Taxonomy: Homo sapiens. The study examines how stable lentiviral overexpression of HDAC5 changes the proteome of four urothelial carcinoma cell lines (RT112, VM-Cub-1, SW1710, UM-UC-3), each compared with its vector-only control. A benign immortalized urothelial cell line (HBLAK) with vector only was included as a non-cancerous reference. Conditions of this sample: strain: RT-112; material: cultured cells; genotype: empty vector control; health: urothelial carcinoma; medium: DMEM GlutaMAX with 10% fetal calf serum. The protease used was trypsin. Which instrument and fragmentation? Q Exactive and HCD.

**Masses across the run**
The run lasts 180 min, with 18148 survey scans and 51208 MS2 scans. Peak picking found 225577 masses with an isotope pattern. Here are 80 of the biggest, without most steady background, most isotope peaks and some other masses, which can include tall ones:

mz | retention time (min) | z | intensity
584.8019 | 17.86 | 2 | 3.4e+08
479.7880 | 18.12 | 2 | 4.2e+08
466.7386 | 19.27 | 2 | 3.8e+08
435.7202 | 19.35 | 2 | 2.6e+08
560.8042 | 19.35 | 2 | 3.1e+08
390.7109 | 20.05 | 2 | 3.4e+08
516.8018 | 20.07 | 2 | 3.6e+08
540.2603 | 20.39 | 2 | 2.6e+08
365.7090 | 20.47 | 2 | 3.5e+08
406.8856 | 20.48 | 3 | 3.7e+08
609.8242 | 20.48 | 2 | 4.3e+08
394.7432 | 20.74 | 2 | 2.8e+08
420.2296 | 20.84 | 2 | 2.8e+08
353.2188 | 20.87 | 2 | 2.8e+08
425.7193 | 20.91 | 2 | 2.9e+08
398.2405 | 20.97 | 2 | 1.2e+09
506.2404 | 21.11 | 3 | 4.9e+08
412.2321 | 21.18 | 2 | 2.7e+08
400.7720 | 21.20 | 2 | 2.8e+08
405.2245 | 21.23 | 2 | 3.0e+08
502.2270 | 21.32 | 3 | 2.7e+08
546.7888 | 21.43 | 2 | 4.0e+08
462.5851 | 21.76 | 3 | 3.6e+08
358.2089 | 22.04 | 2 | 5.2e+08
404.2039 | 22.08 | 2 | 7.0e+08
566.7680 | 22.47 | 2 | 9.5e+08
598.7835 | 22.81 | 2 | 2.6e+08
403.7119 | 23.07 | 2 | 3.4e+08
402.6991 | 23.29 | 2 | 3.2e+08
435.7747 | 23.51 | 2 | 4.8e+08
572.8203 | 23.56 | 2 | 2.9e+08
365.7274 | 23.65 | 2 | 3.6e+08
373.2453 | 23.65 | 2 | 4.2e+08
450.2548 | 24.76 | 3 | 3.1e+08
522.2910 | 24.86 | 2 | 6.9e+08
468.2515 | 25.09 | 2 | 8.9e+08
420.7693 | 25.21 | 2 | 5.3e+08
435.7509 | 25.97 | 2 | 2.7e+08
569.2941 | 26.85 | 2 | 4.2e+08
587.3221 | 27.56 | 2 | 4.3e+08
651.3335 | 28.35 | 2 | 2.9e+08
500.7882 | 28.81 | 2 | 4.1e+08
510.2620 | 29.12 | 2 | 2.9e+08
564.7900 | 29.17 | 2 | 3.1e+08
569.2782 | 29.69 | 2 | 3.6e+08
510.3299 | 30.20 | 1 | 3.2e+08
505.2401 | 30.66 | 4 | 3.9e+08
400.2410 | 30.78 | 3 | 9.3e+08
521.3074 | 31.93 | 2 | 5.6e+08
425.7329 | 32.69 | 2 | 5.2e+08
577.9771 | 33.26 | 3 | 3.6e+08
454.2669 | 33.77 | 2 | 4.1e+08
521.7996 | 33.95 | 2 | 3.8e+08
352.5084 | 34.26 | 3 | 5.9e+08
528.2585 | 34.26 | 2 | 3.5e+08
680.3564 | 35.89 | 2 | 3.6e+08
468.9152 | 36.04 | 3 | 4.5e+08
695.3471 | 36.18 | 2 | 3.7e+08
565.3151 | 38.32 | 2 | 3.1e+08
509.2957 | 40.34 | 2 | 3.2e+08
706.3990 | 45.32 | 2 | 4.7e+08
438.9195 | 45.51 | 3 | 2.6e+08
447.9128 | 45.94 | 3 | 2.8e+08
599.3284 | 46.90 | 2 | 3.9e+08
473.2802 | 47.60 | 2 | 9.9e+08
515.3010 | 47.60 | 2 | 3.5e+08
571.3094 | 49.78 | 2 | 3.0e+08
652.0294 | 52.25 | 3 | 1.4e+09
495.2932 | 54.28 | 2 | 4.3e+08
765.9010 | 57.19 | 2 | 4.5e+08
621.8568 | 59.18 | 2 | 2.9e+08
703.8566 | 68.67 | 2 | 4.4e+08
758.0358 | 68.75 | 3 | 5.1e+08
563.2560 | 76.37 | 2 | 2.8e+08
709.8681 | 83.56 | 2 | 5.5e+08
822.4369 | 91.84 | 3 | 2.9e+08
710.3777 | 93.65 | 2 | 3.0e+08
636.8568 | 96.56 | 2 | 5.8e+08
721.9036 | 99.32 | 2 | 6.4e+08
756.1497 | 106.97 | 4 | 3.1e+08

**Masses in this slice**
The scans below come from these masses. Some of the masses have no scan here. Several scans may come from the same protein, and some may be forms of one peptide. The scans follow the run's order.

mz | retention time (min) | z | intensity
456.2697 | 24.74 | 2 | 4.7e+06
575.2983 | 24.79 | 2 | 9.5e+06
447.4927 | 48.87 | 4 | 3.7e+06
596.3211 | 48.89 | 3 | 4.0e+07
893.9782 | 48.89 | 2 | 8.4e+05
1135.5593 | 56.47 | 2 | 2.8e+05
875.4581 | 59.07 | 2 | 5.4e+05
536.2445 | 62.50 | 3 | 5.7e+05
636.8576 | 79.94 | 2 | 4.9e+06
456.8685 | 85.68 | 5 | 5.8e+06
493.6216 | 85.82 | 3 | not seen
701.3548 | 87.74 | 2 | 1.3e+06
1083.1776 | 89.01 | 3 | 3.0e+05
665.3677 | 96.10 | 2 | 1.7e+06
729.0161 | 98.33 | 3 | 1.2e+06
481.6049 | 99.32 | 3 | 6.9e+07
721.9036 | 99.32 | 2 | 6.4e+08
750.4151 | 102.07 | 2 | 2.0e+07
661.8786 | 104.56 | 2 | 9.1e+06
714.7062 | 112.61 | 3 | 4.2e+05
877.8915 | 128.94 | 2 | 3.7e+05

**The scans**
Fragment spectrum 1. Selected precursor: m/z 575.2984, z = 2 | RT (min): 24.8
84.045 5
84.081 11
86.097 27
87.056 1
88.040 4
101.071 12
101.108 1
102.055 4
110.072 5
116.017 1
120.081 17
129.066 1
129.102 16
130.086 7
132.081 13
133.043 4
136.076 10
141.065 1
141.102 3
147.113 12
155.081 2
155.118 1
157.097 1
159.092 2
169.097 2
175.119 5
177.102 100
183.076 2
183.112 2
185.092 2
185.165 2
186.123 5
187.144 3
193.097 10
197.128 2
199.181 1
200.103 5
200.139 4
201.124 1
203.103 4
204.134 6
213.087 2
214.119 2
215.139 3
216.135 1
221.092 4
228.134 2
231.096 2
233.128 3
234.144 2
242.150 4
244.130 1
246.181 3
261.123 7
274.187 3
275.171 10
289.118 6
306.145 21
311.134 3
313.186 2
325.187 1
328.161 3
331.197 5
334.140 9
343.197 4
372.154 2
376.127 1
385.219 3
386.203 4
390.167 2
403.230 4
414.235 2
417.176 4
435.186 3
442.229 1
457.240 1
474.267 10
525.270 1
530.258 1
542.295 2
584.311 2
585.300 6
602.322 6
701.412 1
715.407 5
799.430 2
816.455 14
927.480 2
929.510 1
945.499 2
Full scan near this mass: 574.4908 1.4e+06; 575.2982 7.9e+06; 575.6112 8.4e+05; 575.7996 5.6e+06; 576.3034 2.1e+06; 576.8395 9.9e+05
Possible identities:
1) (+57.02)-FETLQAQAGK - strong
Protein: Keratin, type II cytoskeletal 7 (KRT7, P08729) (or a close relative)
Fragment assignments: 84.045 = imm. E-H2O; 84.081 = imm. K-NH3; 86.097 = imm. L/I; 101.071 = imm. Q; 101.108 = imm. K; 102.055 = imm. E; 120.081 = imm. F; 129.066 = int. AG; 129.102 = y1-H2O; 130.086 = y1-NH3; 147.113 = y1; 177.102 = a1; 186.123 = y2-H2O; 187.144 = int. TL-CO; 197.128 = int. TL-H2O; 200.103 = int. QA; 203.103 = int. ET-CO; 204.134 = y2; 213.087 = int. ET-H2O; 215.139 = int. TL; 231.096 = int. ET; 242.150 = int. LQ; 275.171 = y3; 306.145 = a2; 313.186 = int. LQA; 325.187 = int. TLQ-H2O; 328.161 = int. QAQ; 334.140 = b2; 343.197 = int. TLQ; 385.219 = y4-H2O; 386.203 = y4-NH3; 403.230 = y4; 414.235 = int. TLQA; 417.176 = b3-H2O; 435.186 = b3; 457.240 = y5-NH3; 474.267 = y5; 530.258 = b4-H2O; 585.300 = y6-NH3; 602.322 = y6; 715.407 = y7; 799.430 = y8-NH3; 816.455 = y8; 927.480 = y9-H2O; 945.499 = y9

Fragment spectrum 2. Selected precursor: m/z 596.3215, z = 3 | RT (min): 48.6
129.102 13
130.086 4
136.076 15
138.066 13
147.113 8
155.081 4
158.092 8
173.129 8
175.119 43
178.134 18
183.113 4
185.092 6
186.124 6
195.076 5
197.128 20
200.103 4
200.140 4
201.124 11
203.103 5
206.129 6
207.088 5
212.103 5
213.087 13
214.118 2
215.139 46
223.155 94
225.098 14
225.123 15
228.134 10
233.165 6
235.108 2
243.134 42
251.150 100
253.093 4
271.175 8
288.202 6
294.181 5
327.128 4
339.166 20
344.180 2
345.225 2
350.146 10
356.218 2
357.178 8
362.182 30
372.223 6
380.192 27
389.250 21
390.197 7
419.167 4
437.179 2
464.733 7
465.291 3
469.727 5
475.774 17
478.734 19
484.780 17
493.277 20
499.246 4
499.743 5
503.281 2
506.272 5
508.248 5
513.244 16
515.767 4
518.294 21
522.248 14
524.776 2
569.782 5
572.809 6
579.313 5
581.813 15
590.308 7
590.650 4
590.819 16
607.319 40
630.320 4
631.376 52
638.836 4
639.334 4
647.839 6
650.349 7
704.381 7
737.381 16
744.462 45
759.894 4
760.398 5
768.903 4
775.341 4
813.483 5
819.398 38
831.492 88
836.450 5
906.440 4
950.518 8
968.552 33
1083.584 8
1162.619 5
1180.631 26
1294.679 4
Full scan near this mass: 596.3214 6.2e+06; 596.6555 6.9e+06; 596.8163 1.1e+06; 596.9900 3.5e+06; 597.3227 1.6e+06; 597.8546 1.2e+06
Possible identities:
1) HLEINPDHSIIETLR - very strong
Protein: Heat shock protein HSP 90-alpha (HSP90AA1, P07900)
Fragment assignments: 158.092 = y1-NH3; 173.129 = int. SI-CO; 175.119 = y1; 183.113 = int. SI-H2O; 185.092 = int. PD-CO; 186.124 = y3-H2O++; 197.128 = int. TL-H2O; 200.140 = int. IN-CO; 201.124 = int. SI; 207.088 = int. HS-H2O; 212.103 = int. NP; 213.087 = int. PD; 215.139 = int. TL; 223.155 = a2; 225.098 = int. HS; 225.123 = int. LE-H2O; 228.134 = int. IN; 243.134 = int. LE; 251.150 = b2; 253.093 = int. DH; 271.175 = y2-NH3; 288.202 = y2; 327.128 = int. NPD; 339.166 = int. EIN-H2O; 344.180 = b6-NH3++; 350.146 = int. PDH; 356.218 = int. LEI; 357.178 = int. EIN; 362.182 = b3-H2O; 372.223 = y3-NH3; 380.192 = b3; 389.250 = y3; 437.179 = int. PDHS; 469.727 = b8-H2O++; 475.774 = y8-H2O++; 478.734 = b8++; 484.780 = y8++; 493.277 = b4; 513.244 = b9-H2O++; 518.294 = y4; 522.248 = b9++; 569.782 = b10-H2O++; 581.813 = y10-H2O++; 590.650 = prec-NH3+++; 590.819 = y10++; 607.319 = b5; 631.376 = y5; 638.836 = y11-H2O++; 639.334 = y11-NH3++; 647.839 = y11++; 744.462 = y6; 759.894 = y13-H2O++; 760.398 = y13-NH3++; 768.903 = y13++; 813.483 = y7-H2O; 819.398 = b7; 831.492 = y7; 968.552 = y8; 1083.584 = y9; 1162.619 = y10-H2O; 1180.631 = y10; 1294.679 = y11

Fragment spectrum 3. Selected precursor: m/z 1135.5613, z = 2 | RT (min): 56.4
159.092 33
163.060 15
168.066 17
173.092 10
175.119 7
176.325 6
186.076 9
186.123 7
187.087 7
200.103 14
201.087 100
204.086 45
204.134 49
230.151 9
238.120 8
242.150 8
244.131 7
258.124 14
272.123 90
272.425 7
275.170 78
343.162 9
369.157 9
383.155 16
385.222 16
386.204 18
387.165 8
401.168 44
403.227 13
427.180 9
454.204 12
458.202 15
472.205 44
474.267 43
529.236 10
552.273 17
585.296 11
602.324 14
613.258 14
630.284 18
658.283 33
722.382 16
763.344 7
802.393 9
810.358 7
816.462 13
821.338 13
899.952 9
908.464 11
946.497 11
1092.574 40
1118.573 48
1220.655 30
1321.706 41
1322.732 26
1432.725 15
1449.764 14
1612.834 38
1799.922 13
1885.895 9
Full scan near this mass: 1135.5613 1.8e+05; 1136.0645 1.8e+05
Compared with scan 1, the neutral mass is about 1120.53 Da heavier. Shared peaks include scan 1's y2, y3, y4, y5, y6 and y8.
Possible identities:
1) AEAEAWYQTKFETLQAQAGK - very strong
Protein: Keratin, type II cytoskeletal 7 (KRT7, P08729) (or a close relative)
Fragment assignments: 159.092 = imm. W; 173.092 = a2; 186.123 = y2-H2O; 200.103 = int. QA; 201.087 = b2; 204.134 = y2; 230.151 = int. TK; 242.150 = int. LQ; 244.131 = a3; 258.124 = int. AW; 272.123 = b3; 275.170 = y3; 369.157 = int. EAW-H2O; 383.155 = b4-H2O; 385.222 = y4-H2O; 386.204 = y4-NH3; 387.165 = int. EAW; 401.168 = b4; 403.227 = y4; 458.202 = int. AEAW; 472.205 = b5; 474.267 = y5; 585.296 = y6-NH3; 602.324 = y6; 630.284 = a6; 658.283 = b6; 816.462 = y8; 821.338 = b7; 899.952 = y15++; 1092.574 = y10; 1220.655 = y11; 1321.706 = y12; 1432.725 = y13-NH3; 1449.764 = y13; 1612.834 = y14

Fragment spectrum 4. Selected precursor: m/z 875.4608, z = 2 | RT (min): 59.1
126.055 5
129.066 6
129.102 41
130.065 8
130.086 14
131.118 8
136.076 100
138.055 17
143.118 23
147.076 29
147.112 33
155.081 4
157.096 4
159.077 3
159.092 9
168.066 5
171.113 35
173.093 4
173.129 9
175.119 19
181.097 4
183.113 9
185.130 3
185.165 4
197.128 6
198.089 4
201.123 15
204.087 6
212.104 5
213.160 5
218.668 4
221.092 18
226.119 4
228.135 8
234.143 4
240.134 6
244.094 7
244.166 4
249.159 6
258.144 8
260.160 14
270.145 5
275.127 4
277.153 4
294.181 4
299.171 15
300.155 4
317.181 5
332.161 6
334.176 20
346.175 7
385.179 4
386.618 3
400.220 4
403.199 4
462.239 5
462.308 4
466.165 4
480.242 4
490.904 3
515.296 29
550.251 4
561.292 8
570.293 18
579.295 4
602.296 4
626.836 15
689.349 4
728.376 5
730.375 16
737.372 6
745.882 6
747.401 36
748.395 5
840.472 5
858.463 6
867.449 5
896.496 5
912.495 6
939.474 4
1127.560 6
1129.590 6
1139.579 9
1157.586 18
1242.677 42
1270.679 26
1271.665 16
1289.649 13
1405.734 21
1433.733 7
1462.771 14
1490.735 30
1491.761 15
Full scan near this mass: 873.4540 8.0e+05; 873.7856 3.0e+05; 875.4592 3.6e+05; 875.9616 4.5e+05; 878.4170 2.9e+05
Possible identities:
1) LSSARPGGLGSSSLYGLGA - very strong
Protein: Keratin, type II cytoskeletal 7 (KRT7, P08729) (or a close relative)
Fragment assignments: 129.066 = y2-H2O; 136.076 = imm. Y; 147.076 = y2; 173.129 = a2; 183.113 = b2-H2O; 201.123 = b2; 212.104 = int. PGG; 228.135 = int. GGL; 240.134 = int. LGS-H2O; 258.144 = int. LGS; 260.160 = y3; 270.145 = b3-H2O; 299.171 = y4-H2O; 317.181 = y4; 334.176 = int. LYG; 480.242 = y5; 515.296 = b5; 570.293 = b13-H2O++; 579.295 = b13++; 626.836 = b14-H2O++; 737.372 = b16-NH3++; 745.882 = b16++; 896.496 = b10; 1129.590 = a13; 1139.579 = b13-H2O; 1157.586 = b13; 1242.677 = a14; 1270.679 = b14; 1405.734 = a15; 1433.733 = b15; 1462.771 = y16; 1490.735 = b16

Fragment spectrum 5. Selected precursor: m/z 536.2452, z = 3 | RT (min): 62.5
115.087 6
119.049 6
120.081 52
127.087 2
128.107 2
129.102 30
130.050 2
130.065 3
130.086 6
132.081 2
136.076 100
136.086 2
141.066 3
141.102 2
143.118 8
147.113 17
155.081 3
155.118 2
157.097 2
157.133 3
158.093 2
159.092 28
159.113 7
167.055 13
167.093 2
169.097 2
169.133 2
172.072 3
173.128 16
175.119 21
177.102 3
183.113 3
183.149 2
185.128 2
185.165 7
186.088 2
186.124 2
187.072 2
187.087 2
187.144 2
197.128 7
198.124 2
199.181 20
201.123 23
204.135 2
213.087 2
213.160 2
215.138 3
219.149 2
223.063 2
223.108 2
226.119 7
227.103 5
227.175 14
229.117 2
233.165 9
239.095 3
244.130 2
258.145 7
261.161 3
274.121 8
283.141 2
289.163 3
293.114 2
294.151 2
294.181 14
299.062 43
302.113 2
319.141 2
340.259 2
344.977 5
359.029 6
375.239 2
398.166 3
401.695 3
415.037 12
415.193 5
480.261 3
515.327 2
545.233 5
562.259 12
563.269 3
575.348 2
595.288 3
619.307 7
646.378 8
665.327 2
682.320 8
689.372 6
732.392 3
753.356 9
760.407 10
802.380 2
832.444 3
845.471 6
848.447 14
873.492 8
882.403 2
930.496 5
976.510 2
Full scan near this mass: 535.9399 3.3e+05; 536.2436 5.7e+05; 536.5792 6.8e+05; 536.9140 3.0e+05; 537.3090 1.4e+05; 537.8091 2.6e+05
Possible identities:
1) DKGNFYEASDWFK - very strong
Protein: RNA polymerase-associated protein CTR9 homolog (CTR9, Q6PD62)
Fragment assignments: 120.081 = imm. F; 129.102 = y1-H2O; 130.086 = y1-NH3; 136.076 = imm. Y; 147.113 = y1; 159.092 = imm. W; 226.119 = b2-H2O; 227.103 = b2-NH3; 244.130 = b2; 283.141 = b3-H2O; 294.181 = y2; 319.141 = int. GNF; 398.166 = b4-NH3; 415.193 = b4; 480.261 = y3; 545.233 = b5-NH3; 562.259 = b5; 595.288 = y4; 682.320 = y5; 753.356 = y6; 882.403 = y7

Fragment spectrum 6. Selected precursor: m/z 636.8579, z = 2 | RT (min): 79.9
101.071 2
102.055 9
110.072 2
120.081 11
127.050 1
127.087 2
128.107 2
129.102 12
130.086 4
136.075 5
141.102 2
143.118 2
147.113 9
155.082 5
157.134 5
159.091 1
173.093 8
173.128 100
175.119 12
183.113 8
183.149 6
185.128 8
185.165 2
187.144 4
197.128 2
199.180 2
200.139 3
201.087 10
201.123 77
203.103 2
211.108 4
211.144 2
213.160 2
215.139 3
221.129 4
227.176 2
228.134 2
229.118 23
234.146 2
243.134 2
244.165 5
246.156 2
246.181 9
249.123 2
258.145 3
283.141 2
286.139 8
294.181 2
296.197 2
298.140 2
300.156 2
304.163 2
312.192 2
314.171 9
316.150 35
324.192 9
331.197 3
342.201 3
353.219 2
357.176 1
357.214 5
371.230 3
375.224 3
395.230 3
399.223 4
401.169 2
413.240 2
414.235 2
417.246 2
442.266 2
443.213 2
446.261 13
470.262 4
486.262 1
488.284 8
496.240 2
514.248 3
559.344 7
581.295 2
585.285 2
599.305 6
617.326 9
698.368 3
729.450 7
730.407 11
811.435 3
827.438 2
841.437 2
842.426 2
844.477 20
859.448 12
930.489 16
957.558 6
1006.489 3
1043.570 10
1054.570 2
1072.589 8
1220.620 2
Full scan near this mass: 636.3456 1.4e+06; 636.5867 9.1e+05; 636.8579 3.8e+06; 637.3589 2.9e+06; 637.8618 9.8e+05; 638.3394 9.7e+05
Possible identities:
1) SLDLDGIIAEVK - very strong
Protein: Keratin, type II cytoskeletal 7 (KRT7, P08729) (or a close relative)
Fragment assignments: 102.055 = imm. E; 129.102 = y1-H2O; 130.086 = y1-NH3; 147.113 = y1; 157.134 = int. IA-CO; 173.093 = int. AE-CO; 173.128 = a2; 183.113 = b2-H2O; 185.128 = int. IA; 199.180 = int. II-CO; 201.087 = int. AE; 201.123 = b2; 227.176 = int. II; 229.118 = int. LD; 246.181 = y2; 286.139 = int. LDG; 298.140 = b3-H2O; 300.156 = int. AEV; 314.171 = int. IAE; 316.150 = b3; 342.201 = int. LDL; 357.214 = y3-H2O; 375.224 = y3; 399.223 = int. LDGI; 401.169 = int. DLDG; 413.240 = int. IAEV; 446.261 = y4; 559.344 = y5; 729.450 = y7; 844.477 = y8; 957.558 = y9; 1054.570 = y10-H2O; 1072.589 = y10

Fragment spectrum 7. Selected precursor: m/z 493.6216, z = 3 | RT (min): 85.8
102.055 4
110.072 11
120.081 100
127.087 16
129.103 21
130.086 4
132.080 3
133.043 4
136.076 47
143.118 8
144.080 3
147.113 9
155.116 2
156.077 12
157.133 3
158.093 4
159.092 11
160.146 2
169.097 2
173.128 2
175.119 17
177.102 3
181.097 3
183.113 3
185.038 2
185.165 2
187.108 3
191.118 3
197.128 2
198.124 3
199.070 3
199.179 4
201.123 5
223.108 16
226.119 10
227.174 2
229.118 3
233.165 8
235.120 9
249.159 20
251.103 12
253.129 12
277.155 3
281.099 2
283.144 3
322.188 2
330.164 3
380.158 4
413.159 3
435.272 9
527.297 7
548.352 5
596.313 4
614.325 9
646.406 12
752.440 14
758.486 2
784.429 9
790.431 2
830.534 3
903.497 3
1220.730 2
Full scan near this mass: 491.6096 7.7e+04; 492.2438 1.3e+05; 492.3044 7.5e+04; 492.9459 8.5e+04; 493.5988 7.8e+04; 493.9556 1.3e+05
Possible identities:
1) RAAVESLGFILFR - very strong
Protein: 26S proteasome non-ATPase regulatory subunit 1 (PSMD1, Q99460)
Fragment assignments: 102.055 = imm. E; 120.081 = imm. F; 158.093 = y1-NH3; 175.119 = y1; 191.118 = b4-NH3++; 322.188 = y2; 330.164 = int. ESL; 435.272 = y3; 527.297 = b5; 548.352 = y4; 596.313 = b6-H2O; 614.325 = b6; 752.440 = y6; 784.429 = b8

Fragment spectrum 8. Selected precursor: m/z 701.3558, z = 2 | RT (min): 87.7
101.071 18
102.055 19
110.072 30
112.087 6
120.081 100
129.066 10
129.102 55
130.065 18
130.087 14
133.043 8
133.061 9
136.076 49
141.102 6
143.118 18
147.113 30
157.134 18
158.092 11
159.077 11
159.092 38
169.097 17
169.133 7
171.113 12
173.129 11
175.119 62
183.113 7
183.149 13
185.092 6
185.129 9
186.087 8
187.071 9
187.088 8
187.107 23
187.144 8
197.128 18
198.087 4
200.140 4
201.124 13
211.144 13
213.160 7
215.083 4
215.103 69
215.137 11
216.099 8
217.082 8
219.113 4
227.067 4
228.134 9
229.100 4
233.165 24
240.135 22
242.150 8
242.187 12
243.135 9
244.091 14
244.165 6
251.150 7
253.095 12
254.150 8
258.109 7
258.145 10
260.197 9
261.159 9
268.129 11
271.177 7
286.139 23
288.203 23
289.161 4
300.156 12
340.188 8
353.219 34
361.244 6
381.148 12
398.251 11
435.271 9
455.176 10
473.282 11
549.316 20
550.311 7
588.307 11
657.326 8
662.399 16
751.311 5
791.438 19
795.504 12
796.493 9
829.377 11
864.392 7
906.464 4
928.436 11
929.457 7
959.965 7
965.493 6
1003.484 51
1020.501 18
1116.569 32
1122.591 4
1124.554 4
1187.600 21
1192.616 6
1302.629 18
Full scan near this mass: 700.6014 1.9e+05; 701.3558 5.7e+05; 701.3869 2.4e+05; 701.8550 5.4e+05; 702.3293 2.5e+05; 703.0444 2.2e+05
Possible identities:
1) VDALN(-17.03)DEINFLR - moderate
Protein: Keratin, type II cytoskeletal 7 (KRT7, P08729) (or a close relative), if the peptide is right
Fragment assignments: 102.055 = imm. E; 112.087 = imm. R-NH3; 120.081 = imm. F; 158.092 = y1-NH3; 175.119 = y1; 187.107 = a2; 215.103 = b2; 258.145 = a3; 268.129 = b3-H2O; 271.177 = y2-NH3; 286.139 = b3; 288.203 = y2; 300.156 = int. DAL; 435.271 = y3; 455.176 = int. LN(-17.03)DE; 549.316 = y4; 662.399 = y5; 791.438 = y6; 906.464 = y7; 1003.484 = y8; 1116.569 = y9; 1187.600 = y10; 1302.629 = y11

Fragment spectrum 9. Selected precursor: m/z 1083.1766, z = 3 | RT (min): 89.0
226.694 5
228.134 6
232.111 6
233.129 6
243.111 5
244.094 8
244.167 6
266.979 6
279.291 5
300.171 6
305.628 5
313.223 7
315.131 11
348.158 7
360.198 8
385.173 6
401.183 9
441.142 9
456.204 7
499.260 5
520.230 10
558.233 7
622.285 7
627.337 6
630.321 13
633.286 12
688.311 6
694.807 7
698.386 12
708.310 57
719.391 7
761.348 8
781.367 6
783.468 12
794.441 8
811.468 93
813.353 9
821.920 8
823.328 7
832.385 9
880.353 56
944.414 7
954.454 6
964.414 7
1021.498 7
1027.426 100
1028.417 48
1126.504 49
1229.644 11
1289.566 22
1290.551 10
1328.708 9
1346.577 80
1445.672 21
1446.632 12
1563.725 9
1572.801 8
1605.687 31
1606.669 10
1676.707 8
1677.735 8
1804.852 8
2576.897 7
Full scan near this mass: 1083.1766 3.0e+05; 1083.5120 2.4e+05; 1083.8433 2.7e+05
Possible identities:
1) KALADAQIPYSAVDQAC(+57.02)VGYVFGDSTC(+57.02)GQR - very strong
Protein: Sterol carrier protein 2 (SCP2, P22307)
Fragment assignments: 244.094 = int. DQ; 313.223 = b3; 315.131 = int. DAQ; 348.158 = int. PYS; 360.198 = y3; 520.230 = y4; 633.286 = int. PYSAVD; 698.386 = b7; 708.310 = y6; 783.468 = a8; 794.441 = b8-NH3; 811.468 = b8; 821.920 = b16++; 823.328 = y7; 880.353 = y8; 1027.426 = y9; 1126.504 = y10; 1229.644 = b12; 1289.566 = y11; 1328.708 = b13; 1346.577 = y12; 1445.672 = y13; 1605.687 = y14; 1676.707 = y15

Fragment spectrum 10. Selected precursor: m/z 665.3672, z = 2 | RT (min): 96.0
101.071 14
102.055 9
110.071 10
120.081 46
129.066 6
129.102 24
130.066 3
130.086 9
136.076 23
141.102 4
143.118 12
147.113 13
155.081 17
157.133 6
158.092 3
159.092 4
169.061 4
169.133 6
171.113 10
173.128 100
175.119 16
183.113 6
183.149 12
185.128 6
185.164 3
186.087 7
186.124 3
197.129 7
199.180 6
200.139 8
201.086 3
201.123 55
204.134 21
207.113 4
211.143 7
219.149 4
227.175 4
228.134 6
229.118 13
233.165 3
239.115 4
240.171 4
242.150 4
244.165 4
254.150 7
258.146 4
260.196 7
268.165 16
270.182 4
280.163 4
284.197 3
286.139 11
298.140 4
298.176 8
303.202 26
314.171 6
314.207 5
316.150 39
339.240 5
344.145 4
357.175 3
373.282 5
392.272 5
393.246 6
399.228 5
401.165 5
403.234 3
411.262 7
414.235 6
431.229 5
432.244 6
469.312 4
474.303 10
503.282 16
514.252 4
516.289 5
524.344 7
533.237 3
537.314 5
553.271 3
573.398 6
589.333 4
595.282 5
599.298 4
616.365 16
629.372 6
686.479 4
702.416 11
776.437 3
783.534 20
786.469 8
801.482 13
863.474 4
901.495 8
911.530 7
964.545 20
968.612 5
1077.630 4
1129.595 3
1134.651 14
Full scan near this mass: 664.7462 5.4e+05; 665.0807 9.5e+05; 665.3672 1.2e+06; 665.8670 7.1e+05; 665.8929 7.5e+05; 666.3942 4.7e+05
Possible identities:
1) SLDLDGIIAEVK(+57.02) - very weak
2) SLDLDGIIAE(+57.02)VK - very weak
Localization is not certain.
Protein: Keratin, type II cytoskeletal 7 (KRT7, P08729) (or a close relative), if the peptide is right
Fragment assignments, assuming the first: 102.055 = imm. E; 173.128 = a2; 183.113 = b2-H2O; 186.124 = y1-H2O; 201.123 = b2; 204.134 = y1; 284.197 = int. GII; 286.139 = int. LDG; 298.140 = b3-H2O; 303.202 = y2; 314.171 = int. IAE; 316.150 = b3; 344.145 = int. DLD; 401.165 = int. DLDG; 414.235 = y3-H2O; 432.244 = y3; 503.282 = y4; 616.365 = y5; 786.469 = y7; 901.495 = y8

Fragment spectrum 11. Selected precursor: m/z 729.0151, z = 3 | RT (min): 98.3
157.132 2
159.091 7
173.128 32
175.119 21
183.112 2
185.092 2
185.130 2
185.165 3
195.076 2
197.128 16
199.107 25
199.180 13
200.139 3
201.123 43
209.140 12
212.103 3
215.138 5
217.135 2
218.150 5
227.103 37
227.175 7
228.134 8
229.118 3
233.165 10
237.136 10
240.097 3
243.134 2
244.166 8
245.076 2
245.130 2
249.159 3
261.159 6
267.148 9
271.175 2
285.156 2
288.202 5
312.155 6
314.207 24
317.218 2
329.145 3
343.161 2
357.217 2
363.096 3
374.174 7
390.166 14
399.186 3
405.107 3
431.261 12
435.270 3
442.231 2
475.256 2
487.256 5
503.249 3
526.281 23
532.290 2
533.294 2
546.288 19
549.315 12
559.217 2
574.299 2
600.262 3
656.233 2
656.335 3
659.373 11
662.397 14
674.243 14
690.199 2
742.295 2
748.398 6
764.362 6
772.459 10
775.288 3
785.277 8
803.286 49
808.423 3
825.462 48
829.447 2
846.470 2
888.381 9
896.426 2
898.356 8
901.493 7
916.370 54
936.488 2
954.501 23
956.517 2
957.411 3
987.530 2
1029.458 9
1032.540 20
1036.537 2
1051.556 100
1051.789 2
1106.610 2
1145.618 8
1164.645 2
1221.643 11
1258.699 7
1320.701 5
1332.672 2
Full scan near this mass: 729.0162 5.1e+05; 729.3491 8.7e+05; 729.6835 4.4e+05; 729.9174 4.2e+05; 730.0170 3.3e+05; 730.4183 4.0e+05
Possible identities:
1) IM(+15.99)DNC(+57.02)EELIPEYLNFIR - very strong
Protein: Heat shock protein HSP 90-alpha (HSP90AA1, P07900) (or a close relative)
Fragment assignments: 175.119 = y1; 197.128 = b2-CH4SO; 271.175 = y2-NH3; 288.202 = y2; 312.155 = b3-CH4SO; 390.166 = int. PEY; 435.270 = y3; 503.249 = int. IPEY; 526.281 = y8++; 532.290 = y4-NH3; 549.315 = y4; 662.397 = y5; 764.362 = int. PEYLNF; 825.462 = y6; 936.488 = y7-H2O; 954.501 = y7; 1051.556 = y8; 1164.645 = y9

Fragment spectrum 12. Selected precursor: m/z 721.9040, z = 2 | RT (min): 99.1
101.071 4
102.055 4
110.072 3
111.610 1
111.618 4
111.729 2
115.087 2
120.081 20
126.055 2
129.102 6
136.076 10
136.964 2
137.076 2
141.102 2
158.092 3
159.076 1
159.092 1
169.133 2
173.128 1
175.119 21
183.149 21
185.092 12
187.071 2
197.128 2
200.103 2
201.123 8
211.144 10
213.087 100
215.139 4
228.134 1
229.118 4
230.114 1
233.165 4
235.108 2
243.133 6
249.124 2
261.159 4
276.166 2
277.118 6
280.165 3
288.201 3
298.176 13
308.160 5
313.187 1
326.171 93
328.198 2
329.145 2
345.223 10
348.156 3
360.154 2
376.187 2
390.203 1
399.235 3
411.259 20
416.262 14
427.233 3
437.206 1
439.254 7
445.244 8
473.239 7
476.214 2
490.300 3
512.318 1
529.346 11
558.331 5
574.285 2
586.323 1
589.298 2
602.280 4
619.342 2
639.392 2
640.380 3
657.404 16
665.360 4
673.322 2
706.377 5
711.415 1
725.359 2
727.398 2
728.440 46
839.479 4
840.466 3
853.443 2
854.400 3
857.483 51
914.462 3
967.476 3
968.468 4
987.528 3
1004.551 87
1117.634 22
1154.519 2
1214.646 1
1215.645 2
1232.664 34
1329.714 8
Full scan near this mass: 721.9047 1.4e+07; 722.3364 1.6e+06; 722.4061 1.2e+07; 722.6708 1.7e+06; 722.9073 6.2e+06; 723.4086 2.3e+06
Possible identities:
1) LPDIFEAQIAGLR - very strong
Protein: Keratin, type II cytoskeletal 7 (KRT7, P08729) (or a close relative)
Fragment assignments: 101.071 = imm. Q; 102.055 = imm. E; 120.081 = imm. F; 158.092 = y1-NH3; 175.119 = y1; 183.149 = a2; 185.092 = int. PD-CO; 200.103 = int. AQ; 201.123 = int. DI-CO; 211.144 = b2; 213.087 = int. PD; 229.118 = int. DI; 233.165 = int. IF-CO; 249.124 = int. FE-CO; 261.159 = int. IF; 277.118 = int. FE; 288.201 = y2; 298.176 = a3; 308.160 = b3-H2O; 313.187 = int. AQI; 326.171 = b3; 328.198 = y3-NH3; 329.145 = int. EAQ; 345.223 = y3; 348.156 = int. FEA; 376.187 = int. DIF; 390.203 = int. IFE; 399.235 = y4-NH3; 411.259 = a4; 416.262 = y4; 439.254 = b4; 473.239 = int. PDIF; 476.214 = int. FEAQ; 512.318 = y5-NH3; 529.346 = y5; 558.331 = a5; 586.323 = b5; 602.280 = int. PDIFE; 640.380 = y6-NH3; 657.404 = y6; 665.360 = y12++; 673.322 = int. PDIFEA; 711.415 = y7-NH3; 728.440 = y7; 839.479 = y8-H2O; 857.483 = y8; 914.462 = b8; 987.528 = y9-NH3; 1004.551 = y9; 1117.634 = y10; 1214.646 = y11-H2O; 1215.645 = y11-NH3; 1232.664 = y11; 1329.714 = y12

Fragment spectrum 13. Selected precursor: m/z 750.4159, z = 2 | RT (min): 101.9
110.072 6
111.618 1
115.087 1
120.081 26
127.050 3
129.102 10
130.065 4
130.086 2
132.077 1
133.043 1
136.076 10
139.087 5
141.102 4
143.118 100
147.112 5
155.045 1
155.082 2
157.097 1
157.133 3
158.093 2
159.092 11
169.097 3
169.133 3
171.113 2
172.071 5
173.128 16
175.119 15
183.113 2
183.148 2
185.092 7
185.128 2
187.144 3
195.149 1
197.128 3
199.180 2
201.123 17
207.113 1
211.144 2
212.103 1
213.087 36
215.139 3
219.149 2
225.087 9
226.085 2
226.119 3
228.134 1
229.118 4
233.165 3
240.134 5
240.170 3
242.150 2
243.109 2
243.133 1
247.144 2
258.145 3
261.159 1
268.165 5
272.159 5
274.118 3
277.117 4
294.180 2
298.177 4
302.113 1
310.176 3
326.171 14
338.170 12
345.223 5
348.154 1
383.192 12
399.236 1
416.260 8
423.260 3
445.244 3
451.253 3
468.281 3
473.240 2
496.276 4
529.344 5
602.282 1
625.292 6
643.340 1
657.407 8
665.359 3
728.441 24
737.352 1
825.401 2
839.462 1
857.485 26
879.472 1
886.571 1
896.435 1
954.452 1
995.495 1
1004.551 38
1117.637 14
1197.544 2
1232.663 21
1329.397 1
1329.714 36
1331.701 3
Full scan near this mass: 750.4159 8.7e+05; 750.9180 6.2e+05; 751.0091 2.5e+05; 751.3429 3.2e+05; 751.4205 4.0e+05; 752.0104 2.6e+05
Relative to scan 12, this peptide measures about 57.02 Da heavier. Recurring here: that scan's y6, y7, y8, y9, y10, y11, y12 and y12++. Shifted by that mass: that scan's b2 to 268.165, b3 to 383.192, b4 to 496.276, b5 to 643.340.
Possible identities:
1) (+57.02)-LPDIFEAQIAGLR - strong
Protein: Keratin, type II cytoskeletal 7 (KRT7, P08729) (or a close relative)
Fragment assignments: 120.081 = imm. F; 143.118 = a1; 157.133 = int. IA-CO; 158.093 = y1-NH3; 171.113 = b1; 175.119 = y1; 185.092 = int. PD-CO; 185.128 = int. IA; 201.123 = int. DI-CO; 213.087 = int. PD; 229.118 = int. DI; 233.165 = int. IF-CO; 240.170 = a2; 242.150 = int. QI; 261.159 = int. IF; 268.165 = b2; 277.117 = int. FE; 326.171 = int. PDI; 345.223 = y3; 348.154 = int. FEA; 383.192 = b3; 399.236 = y4-NH3; 416.260 = y4; 468.281 = a4; 473.240 = int. PDIF; 496.276 = b4; 529.344 = y5; 602.282 = int. PDIFE; 643.340 = b5; 657.407 = y6; 665.359 = y12++; 728.441 = y7; 839.462 = y8-H2O; 857.485 = y8; 954.452 = b8-NH3; 1004.551 = y9; 1117.637 = y10; 1232.663 = y11; 1329.714 = y12

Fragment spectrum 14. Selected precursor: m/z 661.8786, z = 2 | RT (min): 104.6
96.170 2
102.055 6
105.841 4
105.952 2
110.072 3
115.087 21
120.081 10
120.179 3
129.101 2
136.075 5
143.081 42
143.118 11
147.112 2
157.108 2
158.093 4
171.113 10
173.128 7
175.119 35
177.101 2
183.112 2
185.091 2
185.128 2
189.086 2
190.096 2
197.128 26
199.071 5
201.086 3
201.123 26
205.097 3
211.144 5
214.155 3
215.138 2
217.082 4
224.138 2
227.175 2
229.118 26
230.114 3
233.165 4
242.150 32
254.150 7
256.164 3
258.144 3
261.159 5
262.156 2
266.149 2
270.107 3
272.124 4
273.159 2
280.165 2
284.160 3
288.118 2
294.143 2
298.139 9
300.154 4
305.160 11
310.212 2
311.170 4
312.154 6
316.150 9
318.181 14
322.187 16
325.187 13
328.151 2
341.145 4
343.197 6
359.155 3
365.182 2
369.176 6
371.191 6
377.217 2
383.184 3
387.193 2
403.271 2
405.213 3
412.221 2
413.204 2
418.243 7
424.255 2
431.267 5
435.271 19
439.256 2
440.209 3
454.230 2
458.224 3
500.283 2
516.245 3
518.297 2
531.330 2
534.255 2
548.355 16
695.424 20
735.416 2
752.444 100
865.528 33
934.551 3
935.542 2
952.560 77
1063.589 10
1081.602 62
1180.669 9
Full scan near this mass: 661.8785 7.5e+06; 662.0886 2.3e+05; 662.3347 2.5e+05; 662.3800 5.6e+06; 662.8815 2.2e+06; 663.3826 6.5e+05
Against scan 7, this peptide measures about 156.10 Da lighter. Recurring here: that scan's y1, y2, y3, y4 and y6. Moved by the same mass: scan 7's b5 to 371.191 (b4 here), b6 to 458.224 (b5 here).
Possible identities:
1) AAVESLGFILFR - very strong
Protein: 26S proteasome non-ATPase regulatory subunit 1 (PSMD1, Q99460)
Fragment assignments: 102.055 = imm. E; 115.087 = a2; 120.081 = imm. F; 143.081 = b2; 143.118 = int. AV-CO; 157.108 = y1-H2O; 158.093 = y1-NH3; 171.113 = int. AV; 173.128 = int. SL-CO; 175.119 = y1; 177.101 = int. GF-CO; 183.112 = int. SL-H2O; 189.086 = int. ES-CO; 199.071 = int. ES-H2O; 201.123 = int. SL; 205.097 = int. GF; 214.155 = a3; 217.082 = int. ES; 224.138 = b3-H2O; 227.175 = int. IL; 229.118 = int. VE; 233.165 = int. FI-CO; 242.150 = b3; 258.144 = int. SLG; 261.159 = int. FI; 298.139 = int. VES-H2O; 300.154 = int. AVE; 305.160 = y2-NH3; 316.150 = int. VES; 318.181 = int. LGF; 322.187 = y2; 343.197 = a4; 371.191 = b4; 405.213 = int. SLGF; 418.243 = y3-NH3; 431.267 = int. LGFI; 435.271 = y3; 440.209 = b5-H2O; 458.224 = b5; 531.330 = y4-NH3; 548.355 = y4; 695.424 = y5; 735.416 = y6-NH3; 752.444 = y6; 865.528 = y7; 934.551 = y8-H2O; 935.542 = y8-NH3; 952.560 = y8; 1063.589 = y9-H2O; 1081.602 = y9; 1180.669 = y10

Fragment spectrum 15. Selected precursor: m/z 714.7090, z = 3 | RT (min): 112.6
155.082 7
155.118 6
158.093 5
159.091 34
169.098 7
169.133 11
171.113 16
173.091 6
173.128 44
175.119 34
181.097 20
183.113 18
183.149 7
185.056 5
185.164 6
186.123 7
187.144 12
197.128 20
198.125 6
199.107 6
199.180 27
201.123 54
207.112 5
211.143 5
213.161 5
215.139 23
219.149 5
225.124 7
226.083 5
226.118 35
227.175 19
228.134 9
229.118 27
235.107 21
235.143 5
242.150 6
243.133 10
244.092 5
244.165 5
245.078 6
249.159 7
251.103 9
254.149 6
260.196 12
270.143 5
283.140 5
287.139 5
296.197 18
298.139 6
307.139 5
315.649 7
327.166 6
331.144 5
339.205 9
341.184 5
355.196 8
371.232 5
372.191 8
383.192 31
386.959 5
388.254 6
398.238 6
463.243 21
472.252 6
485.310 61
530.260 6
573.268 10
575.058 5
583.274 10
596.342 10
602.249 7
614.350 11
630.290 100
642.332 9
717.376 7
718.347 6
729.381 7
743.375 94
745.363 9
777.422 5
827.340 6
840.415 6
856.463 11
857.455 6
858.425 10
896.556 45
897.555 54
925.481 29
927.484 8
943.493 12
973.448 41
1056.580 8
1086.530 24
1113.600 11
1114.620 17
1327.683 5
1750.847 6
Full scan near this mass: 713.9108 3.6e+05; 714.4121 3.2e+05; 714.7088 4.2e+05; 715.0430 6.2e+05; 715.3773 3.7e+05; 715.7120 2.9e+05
Possible identities:
1) M(+15.99)IT(-18.01)SAAGIISLLDEDEPQLK - weak
2) M(+15.99)ITS(-18.01)AAGIISLLDEDEPQLK - weak
Localization is not certain.
Protein: 26S proteasome non-ATPase regulatory subunit 1 (PSMD1, Q99460)
Fragment assignments, assuming the first: 197.128 = b2-CH4SO; 242.150 = int. AGI; 260.196 = y2; 339.205 = int. PQL; 355.196 = int. IT(-18.01)SA; 371.232 = y3-NH3; 388.254 = y3; 485.310 = y4; 573.268 = b6; 596.342 = y5-H2O; 614.350 = y5; 630.290 = b7; 729.381 = y6; 743.375 = b8; 840.415 = y7-H2O; 856.463 = b9; 858.425 = y7; 925.481 = b10-H2O; 943.493 = b10; 973.448 = y8; 1056.580 = b11; 1086.530 = y9

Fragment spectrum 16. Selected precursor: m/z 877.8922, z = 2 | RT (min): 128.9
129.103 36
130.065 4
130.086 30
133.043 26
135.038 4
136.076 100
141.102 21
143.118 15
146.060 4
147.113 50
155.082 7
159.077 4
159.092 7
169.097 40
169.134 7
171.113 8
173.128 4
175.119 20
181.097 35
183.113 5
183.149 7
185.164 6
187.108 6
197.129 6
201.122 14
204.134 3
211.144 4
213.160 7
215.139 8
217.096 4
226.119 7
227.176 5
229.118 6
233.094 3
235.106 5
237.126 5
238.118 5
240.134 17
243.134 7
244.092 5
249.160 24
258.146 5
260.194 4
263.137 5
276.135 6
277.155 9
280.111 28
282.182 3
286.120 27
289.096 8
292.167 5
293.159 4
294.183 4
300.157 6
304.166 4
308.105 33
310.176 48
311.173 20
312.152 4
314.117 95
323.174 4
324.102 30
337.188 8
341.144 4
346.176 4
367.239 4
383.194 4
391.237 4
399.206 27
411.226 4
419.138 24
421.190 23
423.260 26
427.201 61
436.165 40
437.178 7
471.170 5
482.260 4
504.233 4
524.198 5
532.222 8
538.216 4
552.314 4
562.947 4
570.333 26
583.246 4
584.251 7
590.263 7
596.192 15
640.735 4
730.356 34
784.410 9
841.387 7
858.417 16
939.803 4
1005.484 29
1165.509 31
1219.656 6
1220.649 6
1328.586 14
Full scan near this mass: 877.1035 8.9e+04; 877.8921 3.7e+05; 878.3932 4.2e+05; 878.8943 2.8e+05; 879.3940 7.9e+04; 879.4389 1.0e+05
Possible identities:
1) C(+39.99)AVLYC(+57.02)FQC(+57.02)FLYK - moderate
Protein: General vesicular transport factor p115 (USO1, O60763), if the peptide is right
Fragment assignments: 129.103 = y1-H2O; 130.086 = y1-NH3; 133.043 = imm. C(cam); 136.076 = imm. Y; 143.118 = int. AV-CO; 147.113 = y1; 171.113 = int. AV; 185.164 = int. VL-CO; 213.160 = int. VL; 249.160 = int. LY-CO; 276.135 = int. FQ; 277.155 = int. LY; 280.111 = int. C(+57.02)F-CO; 286.120 = a3; 289.096 = int. QC(+57.02); 292.167 = y2-H2O; 308.105 = int. C(+57.02)F; 310.176 = y2; 314.117 = b3; 324.102 = int. YC(+57.02); 399.206 = a4; 421.190 = int. C(+57.02)FL; 423.260 = y3; 427.201 = b4; 436.165 = int. C(+57.02)FQ; 471.170 = int. YC(+57.02)F; 552.314 = y4-H2O; 570.333 = y4; 584.251 = int. LYC(+57.02)F; 590.263 = b5; 596.192 = int. C(+57.02)FQC(+57.02); 730.356 = y5; 841.387 = y6-NH3; 858.417 = y6; 1005.484 = y7; 1165.509 = y8; 1328.586 = y9

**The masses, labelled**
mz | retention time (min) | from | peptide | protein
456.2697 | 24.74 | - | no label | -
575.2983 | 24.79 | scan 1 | (+57.02)-FETLQAQAGK | KRT7 (or a close relative)
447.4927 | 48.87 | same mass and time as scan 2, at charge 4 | HLEINPDHSIIETLR | HSP90AA1
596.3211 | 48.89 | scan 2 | HLEINPDHSIIETLR | HSP90AA1
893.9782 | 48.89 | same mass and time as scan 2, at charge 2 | HLEINPDHSIIETLR | HSP90AA1
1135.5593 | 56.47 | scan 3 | AEAEAWYQTKFETLQAQAGK | KRT7 (or a close relative)
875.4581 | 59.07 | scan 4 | LSSARPGGLGSSSLYGLGA | KRT7 (or a close relative)
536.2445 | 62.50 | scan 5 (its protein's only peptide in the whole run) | DKGNFYEASDWFK | CTR9 (rests on one peptide)
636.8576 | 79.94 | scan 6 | SLDLDGIIAEVK | KRT7 (or a close relative)
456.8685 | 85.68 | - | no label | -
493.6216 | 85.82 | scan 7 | RAAVESLGFILFR | PSMD1
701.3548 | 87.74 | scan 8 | VDALN(-17.03)DEINFLR (uncertain) | KRT7 (or a close relative), if the peptide is right
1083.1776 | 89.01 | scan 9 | KALADAQIPYSAVDQAC(+57.02)VGYVFGDSTC(+57.02)GQR | SCP2
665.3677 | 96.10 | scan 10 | SLDLDGIIAEVK(+57.02) (only a guess) | KRT7 (or a close relative), if the peptide is right
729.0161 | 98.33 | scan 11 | IM(+15.99)DNC(+57.02)EELIPEYLNFIR | HSP90AA1 (or a close relative)
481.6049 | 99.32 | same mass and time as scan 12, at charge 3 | LPDIFEAQIAGLR | KRT7 (or a close relative)
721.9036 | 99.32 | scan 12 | LPDIFEAQIAGLR | KRT7 (or a close relative)
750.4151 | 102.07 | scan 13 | (+57.02)-LPDIFEAQIAGLR | KRT7 (or a close relative)
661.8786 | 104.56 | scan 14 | AAVESLGFILFR | PSMD1
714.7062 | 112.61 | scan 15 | M(+15.99)IT(-18.01)SAAGIISLLDEDEPQLK (site uncertain) | PSMD1
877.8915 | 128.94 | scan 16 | C(+39.99)AVLYC(+57.02)FQC(+57.02)FLYK (uncertain) | USO1, if the peptide is right

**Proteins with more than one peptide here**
- Scans 1, 3, 4, 6, 12 and 13: 5 peptides of Keratin, type II cytoskeletal 7 (KRT7, P08729). These scans cover residues 26-44, 137-149, 254-265 and 277-296 of its 469 residues. Scans 8 and 10 may belong here too.
- Scans 2 and 11: 2 peptides of Heat shock protein HSP 90-alpha (HSP90AA1, P07900). These scans cover residues 370-386 and 633-647 of its 732 residues. 1 of the peptides could also come from a close relative.
- Scans 7, 14 and 15: 3 peptides of 26S proteasome non-ATPase regulatory subunit 1 (PSMD1, Q99460). These scans cover residues 1-20 and 616-628 of its 953 residues.